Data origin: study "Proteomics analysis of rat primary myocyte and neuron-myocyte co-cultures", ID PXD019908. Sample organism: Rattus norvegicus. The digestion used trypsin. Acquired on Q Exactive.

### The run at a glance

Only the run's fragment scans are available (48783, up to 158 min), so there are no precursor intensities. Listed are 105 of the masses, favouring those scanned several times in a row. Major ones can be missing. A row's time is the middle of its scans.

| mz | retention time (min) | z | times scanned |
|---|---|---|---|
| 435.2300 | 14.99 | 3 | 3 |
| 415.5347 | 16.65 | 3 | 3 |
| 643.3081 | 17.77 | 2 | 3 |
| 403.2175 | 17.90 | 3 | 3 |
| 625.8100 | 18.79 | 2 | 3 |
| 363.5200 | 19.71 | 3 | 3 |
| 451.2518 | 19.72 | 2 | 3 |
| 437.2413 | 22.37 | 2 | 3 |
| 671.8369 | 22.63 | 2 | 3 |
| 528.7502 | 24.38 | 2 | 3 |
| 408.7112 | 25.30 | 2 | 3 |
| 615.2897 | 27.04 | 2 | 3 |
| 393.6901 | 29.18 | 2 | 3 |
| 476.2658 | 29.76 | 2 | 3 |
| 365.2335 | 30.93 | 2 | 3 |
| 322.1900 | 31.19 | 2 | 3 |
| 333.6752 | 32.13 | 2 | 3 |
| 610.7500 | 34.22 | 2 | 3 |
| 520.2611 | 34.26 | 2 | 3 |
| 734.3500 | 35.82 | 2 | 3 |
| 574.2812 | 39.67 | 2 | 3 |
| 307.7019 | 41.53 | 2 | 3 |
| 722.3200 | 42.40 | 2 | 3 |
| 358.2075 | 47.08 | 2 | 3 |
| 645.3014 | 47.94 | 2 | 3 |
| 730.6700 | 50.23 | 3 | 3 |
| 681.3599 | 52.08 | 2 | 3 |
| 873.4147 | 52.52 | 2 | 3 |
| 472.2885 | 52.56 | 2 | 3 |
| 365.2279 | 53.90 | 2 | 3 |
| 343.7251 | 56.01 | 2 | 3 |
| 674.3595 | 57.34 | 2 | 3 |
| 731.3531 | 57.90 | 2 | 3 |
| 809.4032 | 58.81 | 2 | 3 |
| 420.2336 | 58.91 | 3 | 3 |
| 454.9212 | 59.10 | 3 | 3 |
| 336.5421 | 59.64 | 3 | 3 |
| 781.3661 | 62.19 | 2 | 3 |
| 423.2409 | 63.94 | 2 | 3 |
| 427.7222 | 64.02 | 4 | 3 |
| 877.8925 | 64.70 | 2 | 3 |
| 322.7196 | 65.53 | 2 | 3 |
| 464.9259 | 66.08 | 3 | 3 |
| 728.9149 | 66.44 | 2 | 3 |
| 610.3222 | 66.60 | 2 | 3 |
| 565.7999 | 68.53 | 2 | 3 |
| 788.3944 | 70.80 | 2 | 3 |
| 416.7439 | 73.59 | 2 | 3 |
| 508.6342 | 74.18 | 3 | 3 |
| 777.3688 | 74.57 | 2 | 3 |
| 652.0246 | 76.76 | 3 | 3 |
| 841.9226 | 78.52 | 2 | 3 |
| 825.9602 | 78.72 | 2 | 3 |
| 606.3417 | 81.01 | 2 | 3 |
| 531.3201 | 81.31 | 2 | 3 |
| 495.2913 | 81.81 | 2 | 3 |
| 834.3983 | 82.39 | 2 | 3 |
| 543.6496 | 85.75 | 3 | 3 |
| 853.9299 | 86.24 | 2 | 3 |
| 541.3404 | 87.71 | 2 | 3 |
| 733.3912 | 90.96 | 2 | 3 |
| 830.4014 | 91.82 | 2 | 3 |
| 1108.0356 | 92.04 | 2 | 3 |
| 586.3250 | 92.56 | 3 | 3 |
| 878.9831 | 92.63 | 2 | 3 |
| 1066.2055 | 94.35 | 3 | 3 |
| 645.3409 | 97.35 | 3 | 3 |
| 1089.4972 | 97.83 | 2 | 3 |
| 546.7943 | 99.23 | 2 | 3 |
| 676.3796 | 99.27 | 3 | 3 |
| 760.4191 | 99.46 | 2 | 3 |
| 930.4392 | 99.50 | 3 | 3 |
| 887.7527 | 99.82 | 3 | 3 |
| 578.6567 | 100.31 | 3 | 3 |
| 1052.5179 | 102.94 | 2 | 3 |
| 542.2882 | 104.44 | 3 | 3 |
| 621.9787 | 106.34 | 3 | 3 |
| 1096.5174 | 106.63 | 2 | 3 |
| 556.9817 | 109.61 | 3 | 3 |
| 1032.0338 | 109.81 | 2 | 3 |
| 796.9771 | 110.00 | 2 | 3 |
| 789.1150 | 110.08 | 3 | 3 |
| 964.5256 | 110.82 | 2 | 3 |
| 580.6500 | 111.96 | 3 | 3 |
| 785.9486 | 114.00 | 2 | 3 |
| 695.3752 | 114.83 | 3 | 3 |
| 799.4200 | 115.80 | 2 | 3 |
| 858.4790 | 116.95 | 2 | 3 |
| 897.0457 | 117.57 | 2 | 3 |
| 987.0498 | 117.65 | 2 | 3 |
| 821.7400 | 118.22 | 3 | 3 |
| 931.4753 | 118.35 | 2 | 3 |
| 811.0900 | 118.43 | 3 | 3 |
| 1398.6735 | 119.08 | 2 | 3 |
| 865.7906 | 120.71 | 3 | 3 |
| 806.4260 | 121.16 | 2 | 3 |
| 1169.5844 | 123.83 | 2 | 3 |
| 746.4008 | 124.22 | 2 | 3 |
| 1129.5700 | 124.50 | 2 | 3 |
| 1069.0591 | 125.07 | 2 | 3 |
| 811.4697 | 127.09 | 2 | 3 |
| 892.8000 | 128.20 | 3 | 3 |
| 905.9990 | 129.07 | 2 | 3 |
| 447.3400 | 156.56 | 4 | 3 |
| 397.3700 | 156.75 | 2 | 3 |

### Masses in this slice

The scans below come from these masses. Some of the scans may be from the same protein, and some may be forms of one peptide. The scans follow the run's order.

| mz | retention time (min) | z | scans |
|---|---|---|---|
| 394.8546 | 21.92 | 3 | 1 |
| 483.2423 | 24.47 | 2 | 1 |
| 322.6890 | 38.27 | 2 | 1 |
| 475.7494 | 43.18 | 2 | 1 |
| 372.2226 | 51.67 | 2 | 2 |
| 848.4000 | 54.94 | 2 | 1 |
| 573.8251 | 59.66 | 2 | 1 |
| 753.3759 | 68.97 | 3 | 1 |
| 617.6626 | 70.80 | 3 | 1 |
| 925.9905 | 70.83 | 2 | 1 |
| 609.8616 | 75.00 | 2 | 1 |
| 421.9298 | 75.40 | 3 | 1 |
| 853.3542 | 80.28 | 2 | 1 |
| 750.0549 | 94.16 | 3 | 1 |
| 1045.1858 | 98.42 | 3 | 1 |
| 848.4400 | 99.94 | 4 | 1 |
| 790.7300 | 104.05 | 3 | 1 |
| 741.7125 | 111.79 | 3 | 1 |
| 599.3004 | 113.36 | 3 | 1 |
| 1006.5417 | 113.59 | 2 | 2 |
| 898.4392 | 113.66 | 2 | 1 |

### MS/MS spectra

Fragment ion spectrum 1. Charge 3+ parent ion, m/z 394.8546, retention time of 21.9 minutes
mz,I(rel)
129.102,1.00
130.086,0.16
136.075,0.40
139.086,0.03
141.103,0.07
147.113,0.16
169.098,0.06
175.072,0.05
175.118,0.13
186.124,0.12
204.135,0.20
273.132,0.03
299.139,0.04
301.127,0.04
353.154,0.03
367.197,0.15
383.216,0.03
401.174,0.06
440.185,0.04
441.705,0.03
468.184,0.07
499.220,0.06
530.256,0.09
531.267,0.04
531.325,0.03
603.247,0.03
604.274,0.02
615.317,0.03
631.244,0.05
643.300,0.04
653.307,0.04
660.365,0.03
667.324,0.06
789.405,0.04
Sequence: GKDSQHYYGK - 99%
Identified fragments: 147.113 y(1) +K, 204.135 y(2) +G, 367.197 y(3) +Y, 530.256 y(4) +Y, 667.324 y(5) +H, 441.705 y(7)^2 +SQ, 499.220 y(8)^2 +D, 186.124 b(2) +GK, 653.307 b(6), 129.102 y(1)-H2O, 130.086 y(1)-NH3, 169.098 b(2)-NH3, 273.132 HY-CO internal, 301.127 HY internal, 353.154 SQH internal, 468.184 DSQH internal, 136.075 imm. Y

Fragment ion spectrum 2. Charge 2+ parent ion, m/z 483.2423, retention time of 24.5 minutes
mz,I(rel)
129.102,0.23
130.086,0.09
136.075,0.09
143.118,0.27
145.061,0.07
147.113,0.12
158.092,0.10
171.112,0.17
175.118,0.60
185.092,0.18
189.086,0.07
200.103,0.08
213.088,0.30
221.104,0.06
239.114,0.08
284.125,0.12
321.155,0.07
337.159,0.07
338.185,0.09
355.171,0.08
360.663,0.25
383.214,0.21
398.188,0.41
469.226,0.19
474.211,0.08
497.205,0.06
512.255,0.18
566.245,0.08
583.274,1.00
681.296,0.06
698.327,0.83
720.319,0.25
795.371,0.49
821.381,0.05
Sequence: VAPDAEAHR - 99%
Identified fragments: 175.118 y(1) +R, 383.214 y(3) +AH, 512.255 y(4) +E, 698.327 y(6) +DA, 795.371 y(7) +P, 398.188 y(7)^2, 171.112 b(2) +VA, 583.274 b(6), 158.092 y(1)-NH3, 681.296 y(6)-NH3, 143.118 a(2), 185.092 PD-CO internal, 213.088 PD internal, 284.125 APD internal

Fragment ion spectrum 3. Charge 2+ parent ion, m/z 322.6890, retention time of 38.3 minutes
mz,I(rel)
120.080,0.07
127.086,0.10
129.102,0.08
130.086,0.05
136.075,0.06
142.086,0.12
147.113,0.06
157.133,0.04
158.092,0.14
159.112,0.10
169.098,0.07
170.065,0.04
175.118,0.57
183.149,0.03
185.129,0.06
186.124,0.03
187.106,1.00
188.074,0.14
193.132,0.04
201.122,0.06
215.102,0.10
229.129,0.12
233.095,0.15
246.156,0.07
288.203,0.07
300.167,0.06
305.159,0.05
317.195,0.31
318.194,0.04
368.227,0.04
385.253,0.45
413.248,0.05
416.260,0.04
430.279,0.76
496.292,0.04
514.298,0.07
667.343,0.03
Sequence: KGGGTPK - 85%
Identified fragments: 147.113 y(1) +K, 186.124 b(2) +KG, 300.167 b(4) +GG, 129.102 y(1)-H2O, 130.086 y(1)-NH3, 169.098 b(2)-NH3

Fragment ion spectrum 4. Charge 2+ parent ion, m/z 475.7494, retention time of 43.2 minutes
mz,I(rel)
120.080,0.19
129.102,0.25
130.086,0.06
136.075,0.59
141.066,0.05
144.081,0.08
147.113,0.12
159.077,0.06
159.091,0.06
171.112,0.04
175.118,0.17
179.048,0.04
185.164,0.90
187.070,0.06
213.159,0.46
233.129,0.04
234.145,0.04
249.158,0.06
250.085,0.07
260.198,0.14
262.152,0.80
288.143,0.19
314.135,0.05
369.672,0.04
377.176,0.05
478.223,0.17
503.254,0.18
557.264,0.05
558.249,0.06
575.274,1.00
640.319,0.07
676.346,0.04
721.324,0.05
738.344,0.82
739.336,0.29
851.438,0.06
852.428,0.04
Sequence: VIYPTDSR - 99%
Identified fragments: 175.118 y(1) +R, 262.152 y(2) +S, 377.176 y(3) +D, 478.223 y(4) +T, 575.274 y(5) +P, 288.143 y(5)^2, 738.344 y(6) +Y, 369.672 y(6)^2, 213.159 b(2) +VI, 557.264 y(5)-H2O, 558.249 y(5)-NH3, 185.164 a(2), 314.135 PTD internal, 136.075 imm. Y

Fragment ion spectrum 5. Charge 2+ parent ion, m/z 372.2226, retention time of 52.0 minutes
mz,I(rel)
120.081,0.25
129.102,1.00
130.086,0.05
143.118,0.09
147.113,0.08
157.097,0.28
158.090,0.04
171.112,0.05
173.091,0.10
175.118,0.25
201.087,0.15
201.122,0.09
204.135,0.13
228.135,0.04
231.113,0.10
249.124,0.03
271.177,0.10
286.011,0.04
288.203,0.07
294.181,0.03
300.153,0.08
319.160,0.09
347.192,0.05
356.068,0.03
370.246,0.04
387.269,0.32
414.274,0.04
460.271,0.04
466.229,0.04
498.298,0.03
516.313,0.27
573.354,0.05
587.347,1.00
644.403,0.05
Sequence: GVAEVLR - 99%
Identified fragments: 175.118 y(1) +R, 288.203 y(2) +L, 387.269 y(3) +V, 516.313 y(4) +E, 587.347 y(5) +A, 294.181 y(5)^2, 157.097 b(2) +GV, 228.135 b(3) +A, 158.090 y(1)-NH3, 271.177 y(2)-NH3, 370.246 y(3)-NH3, 498.298 y(4)-H2O, 129.102 a(2), 143.118 VA-CO internal, 171.112 VA internal, 173.091 AE-CO internal, 201.087 AE internal, 300.153 VAE internal

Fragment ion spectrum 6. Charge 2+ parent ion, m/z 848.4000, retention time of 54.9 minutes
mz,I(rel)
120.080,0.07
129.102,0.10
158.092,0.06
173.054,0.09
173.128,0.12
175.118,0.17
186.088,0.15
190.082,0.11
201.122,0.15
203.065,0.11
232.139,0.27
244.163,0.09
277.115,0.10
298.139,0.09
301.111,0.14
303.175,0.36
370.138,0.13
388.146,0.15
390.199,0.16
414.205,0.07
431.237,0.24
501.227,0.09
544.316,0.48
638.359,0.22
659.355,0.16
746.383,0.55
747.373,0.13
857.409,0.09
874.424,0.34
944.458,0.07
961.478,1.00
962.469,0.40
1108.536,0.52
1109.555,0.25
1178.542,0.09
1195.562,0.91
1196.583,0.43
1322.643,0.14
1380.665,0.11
Sequence: LSDGQSFSQSDLQAGR - 99%
Identified fragments: 175.118 y(1) +R, 232.139 y(2) +G, 303.175 y(3) +A, 431.237 y(4) +Q, 544.316 y(5) +L, 659.355 y(6) +D, 746.383 y(7) +S, 874.424 y(8) +Q, 961.478 y(9) +S, 1108.536 y(10) +F, 1195.562 y(11) +S, 1380.665 y(13) +GQ, 201.122 b(2) +LS, 501.227 b(5) +DGQ, 158.092 y(1)-NH3, 414.205 y(4)-NH3, 857.409 y(8)-NH3, 944.458 y(9)-NH3, 1178.542 y(11)-NH3, 298.139 b(3)-H2O, 173.128 a(2), 173.054 DG internal, 186.088 GQ internal, 203.065 SD internal, 301.111 DGQ internal, 388.146 SDGQ internal, 120.080 imm. F

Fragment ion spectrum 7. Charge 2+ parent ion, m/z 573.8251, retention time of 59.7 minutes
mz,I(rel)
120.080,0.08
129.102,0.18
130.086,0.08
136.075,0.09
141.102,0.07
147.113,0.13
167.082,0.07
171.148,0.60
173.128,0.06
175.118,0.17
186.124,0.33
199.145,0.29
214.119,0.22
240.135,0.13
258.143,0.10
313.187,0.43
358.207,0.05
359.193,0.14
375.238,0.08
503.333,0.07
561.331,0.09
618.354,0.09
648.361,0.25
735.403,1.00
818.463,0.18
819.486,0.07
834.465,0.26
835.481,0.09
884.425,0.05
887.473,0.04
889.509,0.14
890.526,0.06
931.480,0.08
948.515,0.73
Sequence: VVNVSSSVSLR - 99%
Identified fragments: 175.118 y(1) +R, 375.238 y(3) +SL, 561.331 y(5) +SV, 648.361 y(6) +S, 735.403 y(7) +S, 834.465 y(8) +V, 948.515 y(9) +N, 199.145 b(2) +VV, 313.187 b(3) +N, 358.207 y(3)-NH3, 359.193 y(7)-H2O^2, 931.480 y(9)-NH3, 171.148 a(2), 186.124 VN-CO internal, 214.119 VN internal

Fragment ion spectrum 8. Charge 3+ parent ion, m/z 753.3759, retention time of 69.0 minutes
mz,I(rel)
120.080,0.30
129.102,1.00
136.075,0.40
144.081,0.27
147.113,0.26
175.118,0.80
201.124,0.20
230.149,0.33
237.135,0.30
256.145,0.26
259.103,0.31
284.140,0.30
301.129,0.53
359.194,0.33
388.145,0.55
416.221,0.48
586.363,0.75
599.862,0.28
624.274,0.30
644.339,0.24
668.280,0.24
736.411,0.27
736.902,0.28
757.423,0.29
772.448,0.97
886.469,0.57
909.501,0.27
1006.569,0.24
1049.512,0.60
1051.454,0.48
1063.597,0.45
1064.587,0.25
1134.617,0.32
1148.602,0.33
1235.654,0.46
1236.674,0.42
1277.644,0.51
Sequence: SGNEVHYHVTAGPHWGQLLR - 99%
Identified fragments: 175.118 y(1) +R, 586.363 y(5), 772.448 y(6) +W, 909.501 y(7) +H, 1006.569 y(8) +P, 1063.597 y(9) +G, 1134.617 y(10) +A, 1235.654 y(11) +T, 736.411 y(13)^2 +HV, 886.469 y(15)^2 +HY, 259.103 b(3) +SGN, 388.145 b(4) +E, 624.274 b(6) +VH, 201.124 VT internal, 237.135 VH internal, 301.129 HY internal, 136.075 imm. Y

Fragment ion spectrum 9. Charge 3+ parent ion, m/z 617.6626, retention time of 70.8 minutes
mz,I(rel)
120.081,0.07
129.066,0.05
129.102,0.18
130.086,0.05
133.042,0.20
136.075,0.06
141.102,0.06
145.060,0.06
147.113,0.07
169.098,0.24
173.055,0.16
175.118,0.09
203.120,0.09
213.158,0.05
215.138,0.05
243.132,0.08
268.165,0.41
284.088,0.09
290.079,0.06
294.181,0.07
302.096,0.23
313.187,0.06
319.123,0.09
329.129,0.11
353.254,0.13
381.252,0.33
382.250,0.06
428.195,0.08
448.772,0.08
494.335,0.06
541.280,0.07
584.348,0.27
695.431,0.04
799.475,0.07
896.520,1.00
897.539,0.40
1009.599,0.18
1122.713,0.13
Sequence: DGEC[+57.0215]PAVIIPSKPLAQR - 99%
Identified fragments: 175.118 y(1) +R, 584.348 y(5), 799.475 y(7) +SK, 896.520 y(8) +P, 448.772 y(8)^2, 1009.599 y(9) +I, 1122.713 y(10) +I, 695.431 y(13)^2 +PAV, 173.055 b(2) +DG, 302.096 b(3) +E, 284.088 b(3)-H2O, 145.060 a(2), 141.102 PA-CO internal, 169.098 PA internal, 213.158 VI internal, 268.165 PAV internal, 290.079 EC[+57.0215] internal, 313.187 PSK internal, 428.195 C[+57.0215]PAV internal, 133.042 imm. C(cam)

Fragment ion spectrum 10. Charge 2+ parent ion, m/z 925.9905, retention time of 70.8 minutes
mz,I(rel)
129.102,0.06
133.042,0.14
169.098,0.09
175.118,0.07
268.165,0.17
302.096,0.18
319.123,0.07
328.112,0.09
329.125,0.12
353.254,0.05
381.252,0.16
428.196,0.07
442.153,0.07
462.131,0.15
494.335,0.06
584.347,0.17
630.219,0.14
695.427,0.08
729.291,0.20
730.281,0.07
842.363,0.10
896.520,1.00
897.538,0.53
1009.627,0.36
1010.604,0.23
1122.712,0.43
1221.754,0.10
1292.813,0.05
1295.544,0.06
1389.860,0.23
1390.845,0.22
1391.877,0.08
The same neutral mass as scan 9, at another charge and at about the same time. The peaks in common include that scan's b(3), y(1), y(5), y(8), y(10) and y(13)^2.
Sequence: DGEC[+57.0215]PAVIIPSKPLAQR - 99%
Identified fragments: 175.118 y(1) +R, 584.347 y(5), 896.520 y(8) +PSK, 1009.627 y(9) +I, 1122.712 y(10) +I, 1221.754 y(11) +V, 1292.813 y(12) +A, 1389.860 y(13) +P, 695.427 y(13)^2, 302.096 b(3) +DGE, 462.131 b(4) +C[+57.0215], 630.219 b(6) +PA, 729.291 b(7) +V, 842.363 b(8) +I, 169.098 PA internal, 268.165 PAV internal, 329.125 C[+57.0215]PA internal, 428.196 C[+57.0215]PAV internal, 494.335 PAVII internal, 133.042 imm. C(cam)

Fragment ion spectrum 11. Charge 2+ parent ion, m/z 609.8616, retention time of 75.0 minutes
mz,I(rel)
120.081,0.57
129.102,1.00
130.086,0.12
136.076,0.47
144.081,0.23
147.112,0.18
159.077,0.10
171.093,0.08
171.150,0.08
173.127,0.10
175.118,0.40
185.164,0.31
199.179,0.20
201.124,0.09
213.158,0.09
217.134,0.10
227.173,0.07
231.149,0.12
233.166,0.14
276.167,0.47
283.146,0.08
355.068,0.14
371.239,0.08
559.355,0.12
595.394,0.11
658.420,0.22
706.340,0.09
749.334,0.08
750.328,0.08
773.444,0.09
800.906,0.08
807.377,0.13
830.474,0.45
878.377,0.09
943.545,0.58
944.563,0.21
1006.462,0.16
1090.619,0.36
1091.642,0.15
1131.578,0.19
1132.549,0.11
Sequence: KFLGDVVLTAR - 99%
Identified fragments: 175.118 y(1) +R, 559.355 y(5), 658.420 y(6) +V, 773.444 y(7) +D, 830.474 y(8) +G, 943.545 y(9) +L, 1090.619 y(10) +F, 276.167 b(2) +KF, 371.239 b(3)-H2O, 120.081 imm. F

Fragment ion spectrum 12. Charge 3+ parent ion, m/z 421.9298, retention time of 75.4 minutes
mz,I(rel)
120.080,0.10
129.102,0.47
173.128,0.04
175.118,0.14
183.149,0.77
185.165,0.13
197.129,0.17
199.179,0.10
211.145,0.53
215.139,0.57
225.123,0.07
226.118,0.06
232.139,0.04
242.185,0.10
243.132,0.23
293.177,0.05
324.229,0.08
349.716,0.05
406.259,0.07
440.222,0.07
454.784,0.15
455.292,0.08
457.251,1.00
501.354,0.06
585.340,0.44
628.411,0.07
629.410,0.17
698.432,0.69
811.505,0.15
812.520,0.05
Sequence: ELLPIIKPQGR - 99%
Identified fragments: 175.118 y(1) +R, 232.139 y(2) +G, 457.251 y(4) +PQ, 585.340 y(5) +K, 293.177 y(5)^2, 698.432 y(6) +I, 349.716 y(6)^2, 811.505 y(7) +I, 406.259 y(7)^2, 454.784 y(8)^2 +P, 243.132 b(2) +EL, 440.222 y(4)-NH3, 225.123 b(2)-H2O, 215.139 a(2), 183.149 LP-CO internal, 211.145 LP internal, 226.118 PQ internal, 242.185 IK internal, 324.229 LLP internal

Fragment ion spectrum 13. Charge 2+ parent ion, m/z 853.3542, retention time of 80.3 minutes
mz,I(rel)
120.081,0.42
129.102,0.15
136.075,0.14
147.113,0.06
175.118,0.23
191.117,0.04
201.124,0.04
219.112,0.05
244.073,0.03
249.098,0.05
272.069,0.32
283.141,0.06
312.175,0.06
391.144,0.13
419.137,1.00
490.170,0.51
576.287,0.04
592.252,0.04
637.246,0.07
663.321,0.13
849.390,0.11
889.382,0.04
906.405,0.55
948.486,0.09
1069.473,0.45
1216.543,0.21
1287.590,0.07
Sequence: C[+57.0215]Q[-17.0265]FAFYGGESTYHR - 75%
Identified fragments: 175.118 y(1) +R, 312.175 y(2) +H, 576.287 y(4) +TY, 663.321 y(5) +S, 849.390 y(7) +GE, 906.405 y(8) +G, 1069.473 y(9) +Y, 1216.543 y(10) +F, 1287.590 y(11) +A, 272.069 b(2) +C[+57.0215]Q[-17.0265], 419.137 b(3) +F, 490.170 b(4) +A, 637.246 b(5) +F, 889.382 y(8)-NH3, 244.073 a(2), 391.144 a(3), 191.117 FA-CO internal, 219.112 FA internal, 120.081 imm. F, 136.075 imm. Y

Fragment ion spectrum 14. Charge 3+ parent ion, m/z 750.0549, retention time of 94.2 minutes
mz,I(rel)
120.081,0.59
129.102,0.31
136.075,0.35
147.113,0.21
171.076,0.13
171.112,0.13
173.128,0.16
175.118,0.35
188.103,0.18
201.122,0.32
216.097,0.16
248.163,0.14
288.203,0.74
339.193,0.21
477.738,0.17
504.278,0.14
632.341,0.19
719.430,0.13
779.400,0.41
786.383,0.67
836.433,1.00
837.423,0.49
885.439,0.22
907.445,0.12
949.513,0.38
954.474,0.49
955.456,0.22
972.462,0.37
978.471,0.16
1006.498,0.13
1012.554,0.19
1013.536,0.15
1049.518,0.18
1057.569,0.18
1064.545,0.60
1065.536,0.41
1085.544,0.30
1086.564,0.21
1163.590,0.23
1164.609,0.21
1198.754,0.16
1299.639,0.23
Sequence: LRGEAGSDVSLVDLGFQTDLR - 99%
Identified fragments: 175.118 y(1) +R, 288.203 y(2) +L, 504.278 y(4) +TD, 632.341 y(5) +Q, 779.400 y(6) +F, 836.433 y(7) +G, 949.513 y(8) +L, 1064.545 y(9) +D, 1163.590 y(10) +V, 786.383 b(8), 885.439 b(9) +V, 972.462 b(10) +S, 1085.544 b(11) +L, 1299.639 b(13) +VD, 954.474 b(10)-H2O, 955.456 b(10)-NH3, 477.738 b(10)-H2O^2, 171.112 LG internal, 173.128 SL-CO internal, 201.122 SL internal, 216.097 AGS internal, 120.081 imm. F

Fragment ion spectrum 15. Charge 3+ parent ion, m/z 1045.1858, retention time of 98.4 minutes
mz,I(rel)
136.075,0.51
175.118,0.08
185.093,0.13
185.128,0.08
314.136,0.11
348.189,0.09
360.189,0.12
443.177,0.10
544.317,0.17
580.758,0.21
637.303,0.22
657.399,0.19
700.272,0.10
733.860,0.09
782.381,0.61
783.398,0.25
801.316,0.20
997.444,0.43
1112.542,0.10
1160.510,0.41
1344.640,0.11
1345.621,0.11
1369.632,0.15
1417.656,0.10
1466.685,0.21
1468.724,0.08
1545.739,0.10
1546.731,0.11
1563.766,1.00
Sequence: SPEEGAETPVYLALLPPGAEGPHGQFVQDK - 80%; PSEEGAETPVYLALLPPGAEGPHGQFVQDK - 5%
Identified fragments under the best match: 1112.542 y(10), 1369.632 y(13) +GAE, 1466.685 y(14) +P, 733.860 y(14)^2, 1563.766 y(15) +P, 782.381 y(15)^2, 185.093 b(2) +SP, 314.136 b(3) +E, 443.177 b(4) +E, 700.272 b(7) +GAE, 801.316 b(8) +T, 997.444 b(10) +PV, 1160.510 b(11) +Y, 1344.640 b(13) +LA, 1545.739 y(15)-H2O, 1546.731 y(15)-NH3, 185.128 LA internal, 348.189 YLA internal, 360.189 PVY internal, 657.399 PVYLAL internal, 136.075 imm. Y

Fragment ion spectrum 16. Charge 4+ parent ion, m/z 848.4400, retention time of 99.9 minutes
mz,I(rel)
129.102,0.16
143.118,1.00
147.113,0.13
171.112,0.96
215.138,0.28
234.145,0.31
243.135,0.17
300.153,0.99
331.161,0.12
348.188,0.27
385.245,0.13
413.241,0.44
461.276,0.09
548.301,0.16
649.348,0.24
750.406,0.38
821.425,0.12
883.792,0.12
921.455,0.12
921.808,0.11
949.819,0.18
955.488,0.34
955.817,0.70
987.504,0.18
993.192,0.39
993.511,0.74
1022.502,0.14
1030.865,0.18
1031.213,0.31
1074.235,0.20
Sequence: GLEILTDMSRPVQLSDRETLLNSATTSLNSK picked at isotope +1 - 65%; GLEILTDMSRPVQ[+0.9840]LSDRETLLNSATTSLNSK - 10%; GLEILTDMSRPVQLSDRETLLN[+0.9840]SATTSLNSK - 5%
Identified fragments under the best match: 147.113 y(1) +K, 234.145 y(2) +S, 348.188 y(3) +N, 461.276 y(4) +L, 548.301 y(5) +S, 649.348 y(6) +T, 750.406 y(7) +T, 821.425 y(8) +A, 1022.502 y(10) +NS, 921.808 y(25)^3, 955.488 y(26)^3 +T, 993.192 y(27)^3 +L, 1030.865 y(28)^3 +I, 171.112 b(2) +GL, 300.153 b(3) +E, 413.241 b(4) +I, 129.102 y(1)-H2O, 331.161 y(3)-NH3, 143.118 a(2), 385.245 a(4), 215.138 LT internal, 243.135 LE internal, 955.817 y(26)^3 13C

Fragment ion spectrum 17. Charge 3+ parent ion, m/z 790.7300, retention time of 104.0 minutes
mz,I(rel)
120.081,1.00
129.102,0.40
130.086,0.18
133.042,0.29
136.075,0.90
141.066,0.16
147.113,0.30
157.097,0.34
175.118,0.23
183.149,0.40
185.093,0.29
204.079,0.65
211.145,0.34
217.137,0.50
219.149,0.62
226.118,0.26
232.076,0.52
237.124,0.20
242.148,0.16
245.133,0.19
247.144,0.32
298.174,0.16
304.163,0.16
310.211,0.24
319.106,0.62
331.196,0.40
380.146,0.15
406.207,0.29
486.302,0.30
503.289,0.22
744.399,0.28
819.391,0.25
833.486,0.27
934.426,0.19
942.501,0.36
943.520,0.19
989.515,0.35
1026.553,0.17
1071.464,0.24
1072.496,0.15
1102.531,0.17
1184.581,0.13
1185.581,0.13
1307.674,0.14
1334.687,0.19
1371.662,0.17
Sequence: C[+57.0215]ASPLVLLEFHC[+57.0215]PTPQIC[+57.0215]VK picked at isotope +1 - 90%
Identified fragments: 147.113 y(1) +K, 406.207 y(3) +C[+57.0215]V, 744.399 y(6) +PQI, 942.501 y(8) +PT, 1102.531 y(9) +C[+57.0215], 232.076 b(2) +C[+57.0215]A, 319.106 b(3) +S, 129.102 y(1)-H2O, 130.086 y(1)-NH3, 133.042 a(1), 204.079 a(2), 298.174 SPL internal, 310.211 PLV internal, 120.081 imm. F

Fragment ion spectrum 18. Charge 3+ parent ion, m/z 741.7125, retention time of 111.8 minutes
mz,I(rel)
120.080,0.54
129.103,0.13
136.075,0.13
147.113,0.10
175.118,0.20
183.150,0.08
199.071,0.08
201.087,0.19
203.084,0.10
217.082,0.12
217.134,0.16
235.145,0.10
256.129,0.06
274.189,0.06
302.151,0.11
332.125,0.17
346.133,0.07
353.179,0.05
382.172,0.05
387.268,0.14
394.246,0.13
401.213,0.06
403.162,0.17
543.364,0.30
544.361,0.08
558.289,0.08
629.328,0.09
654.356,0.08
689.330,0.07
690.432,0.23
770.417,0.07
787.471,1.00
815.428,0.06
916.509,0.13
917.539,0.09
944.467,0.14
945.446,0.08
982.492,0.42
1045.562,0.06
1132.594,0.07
Sequence: no confident match

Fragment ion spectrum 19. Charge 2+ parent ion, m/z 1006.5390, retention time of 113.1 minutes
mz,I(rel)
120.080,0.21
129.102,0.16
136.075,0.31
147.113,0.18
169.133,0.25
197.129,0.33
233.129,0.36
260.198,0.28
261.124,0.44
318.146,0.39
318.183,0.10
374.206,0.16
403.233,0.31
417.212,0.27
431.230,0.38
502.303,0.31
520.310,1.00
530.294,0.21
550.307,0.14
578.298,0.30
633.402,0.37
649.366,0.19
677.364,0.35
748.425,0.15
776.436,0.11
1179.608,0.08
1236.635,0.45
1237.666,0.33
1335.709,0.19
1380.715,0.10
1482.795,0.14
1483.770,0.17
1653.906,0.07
Sequence: VPYGLFVGSSGSLDLPYLK - 99%
Identified fragments: 147.113 y(1) +K, 260.198 y(2) +L, 520.310 y(4) +PY, 633.402 y(5) +L, 748.425 y(6) +D, 1179.608 y(11), 1236.635 y(12) +G, 1335.709 y(13) +V, 1482.795 y(14) +F, 197.129 b(2) +VP, 417.212 b(4) +YG, 530.294 b(5) +L, 677.364 b(6) +F, 776.436 b(7) +V, 129.102 y(1)-H2O, 502.303 y(4)-H2O, 169.133 a(2), 649.366 a(6), 233.129 PY-CO internal, 261.124 PY internal, 318.146 PYG internal, 318.183 GLF internal, 374.206 LPY internal, 431.230 PYGL internal, 578.298 PYGLF internal, 120.080 imm. F, 136.075 imm. Y

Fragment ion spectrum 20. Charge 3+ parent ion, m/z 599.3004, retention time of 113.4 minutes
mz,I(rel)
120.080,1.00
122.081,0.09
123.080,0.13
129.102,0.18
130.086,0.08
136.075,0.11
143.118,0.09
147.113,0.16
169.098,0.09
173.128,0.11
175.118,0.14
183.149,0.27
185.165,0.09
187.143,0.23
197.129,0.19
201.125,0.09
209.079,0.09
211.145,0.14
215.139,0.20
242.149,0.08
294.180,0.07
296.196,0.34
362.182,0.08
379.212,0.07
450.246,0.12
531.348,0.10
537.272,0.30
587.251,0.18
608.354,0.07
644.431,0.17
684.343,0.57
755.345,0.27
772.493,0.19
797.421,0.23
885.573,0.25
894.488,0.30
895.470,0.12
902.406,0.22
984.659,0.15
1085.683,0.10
Sequence: KPDDMPAFPLFSAFGR - 99%
Identified fragments: 175.118 y(1) +R, 379.212 y(3) +FG, 450.246 y(4) +A, 537.272 y(5) +S, 684.343 y(6) +F, 797.421 y(7) +L, 894.488 y(8) +P, 587.251 b(5), 755.345 b(7) +PA, 902.406 b(8) +F, 362.182 y(3)-NH3, 169.098 PA internal, 183.149 PL-CO internal, 211.145 PL internal, 120.080 imm. F
Likely interfering peptide: ITVLQLSALLK/2 at m/z 599.89, with 147.113 y(1), 215.139 b(2), 531.348 y(5), 644.431 y(6), 772.493 y(7), 885.573 y(8)

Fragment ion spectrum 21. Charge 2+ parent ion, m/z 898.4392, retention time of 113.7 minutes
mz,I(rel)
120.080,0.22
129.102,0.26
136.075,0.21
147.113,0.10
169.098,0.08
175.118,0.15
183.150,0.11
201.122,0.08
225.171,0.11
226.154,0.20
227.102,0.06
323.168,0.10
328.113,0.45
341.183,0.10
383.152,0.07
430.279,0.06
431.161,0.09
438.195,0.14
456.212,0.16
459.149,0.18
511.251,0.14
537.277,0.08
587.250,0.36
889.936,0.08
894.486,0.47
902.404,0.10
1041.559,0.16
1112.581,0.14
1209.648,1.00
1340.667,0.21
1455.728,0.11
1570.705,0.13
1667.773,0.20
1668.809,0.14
Same neutral mass as scan 20, at another charge and at about the same time. Shared peaks include that scan's b(5), b(8), y(1), y(5) and y(8).
Sequence: KPDDMPAFPLFSAFGR - 99%
Identified fragments: 175.118 y(1) +R, 537.277 y(5), 894.486 y(8) +PLF, 1041.559 y(9) +F, 1112.581 y(10) +A, 1209.648 y(11) +P, 1340.667 y(12) +M, 1455.728 y(13) +D, 1570.705 y(14) +D, 1667.773 y(15) +P, 226.154 b(2) +KP, 341.183 b(3) +D, 456.212 b(4) +D, 587.250 b(5) +M, 902.404 b(8) +PAF, 323.168 b(3)-H2O, 438.195 b(4)-H2O, 889.936 prec-NH3^2, 169.098 PA internal, 328.113 PDD internal, 120.080 imm. F

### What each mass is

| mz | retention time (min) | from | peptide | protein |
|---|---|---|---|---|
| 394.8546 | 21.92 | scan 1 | GKDSQHYYGK | Slc44a2 |
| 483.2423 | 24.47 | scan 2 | VAPDAEAHR | Cspg4 |
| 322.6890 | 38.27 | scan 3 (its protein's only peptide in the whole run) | KGGGTPK | Camsap3 (rests on one peptide) |
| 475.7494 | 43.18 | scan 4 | VIYPTDSR | Slc44a2 |
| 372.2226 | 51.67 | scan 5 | GVAEVLR | Slc44a2 |
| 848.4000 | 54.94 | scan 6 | LSDGQSFSQSDLQAGR | Cspg4 |
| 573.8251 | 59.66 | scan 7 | VVNVSSSVSLR | Cbr1 |
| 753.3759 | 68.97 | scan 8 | SGNEVHYHVTAGPHWGQLLR | Cspg4 |
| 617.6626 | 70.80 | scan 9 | DGEC[+57.0215]PAVIIPSKPLAQR | Slc44a2 |
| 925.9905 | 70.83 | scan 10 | DGEC[+57.0215]PAVIIPSKPLAQR | Slc44a2 |
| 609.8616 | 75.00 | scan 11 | KFLGDVVLTAR | Cbr1 |
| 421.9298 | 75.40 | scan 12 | ELLPIIKPQGR | Cbr1 |
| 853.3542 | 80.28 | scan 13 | C[+57.0215]Q[-17.0265]FAFYGGESTYHR (uncertain) | Slc44a2, if the peptide is right |
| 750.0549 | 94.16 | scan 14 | LRGEAGSDVSLVDLGFQTDLR | Slc44a2 |
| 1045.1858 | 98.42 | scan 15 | SPEEGAETPVYLALLPPGAEGPHGQFVQDK (uncertain) | Cbr1, if the peptide is right |
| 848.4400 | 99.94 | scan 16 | GLEILTDMSRPVQLSDRETLLNSATTSLNSK picked at isotope +1 (modification uncertain) | Cct4 |
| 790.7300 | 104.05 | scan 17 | C[+57.0215]ASPLVLLEFHC[+57.0215]PTPQIC[+57.0215]VK picked at isotope +1 | Slc44a2 |
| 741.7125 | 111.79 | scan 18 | unlabelled | - |
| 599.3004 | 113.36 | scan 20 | KPDDMPAFPLFSAFGR | Slc44a2 |
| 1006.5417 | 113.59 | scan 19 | VPYGLFVGSSGSLDLPYLK | Cspg4 |
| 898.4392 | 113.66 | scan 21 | KPDDMPAFPLFSAFGR | Slc44a2 |

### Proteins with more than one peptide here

- Scans 1, 4, 5, 9, 10, 14, 17, 20 and 21: 7 peptides of Choline transporter-like protein 2 (Slc44a2, B4F795). These scans cover residues 2-11, 63-70, 95-114, 148-171, 286-306 and 480-495 of its 705 residues. Scan 13 may belong here too.
- Scans 2, 6, 8 and 19: 4 peptides of Chondroitin sulfate proteoglycan 4 (Cspg4, Q00657). These scans cover residues 143-161, 845-860, 1164-1183 and 1529-1537 of its 2326 residues.
- Scans 7, 11 and 12: 3 peptides of Carbonyl reductase [NADPH] 1 (Cbr1, P47727). These scans cover residues 28-38 and 124-145 of its 277 residues. Scan 15 may belong here too.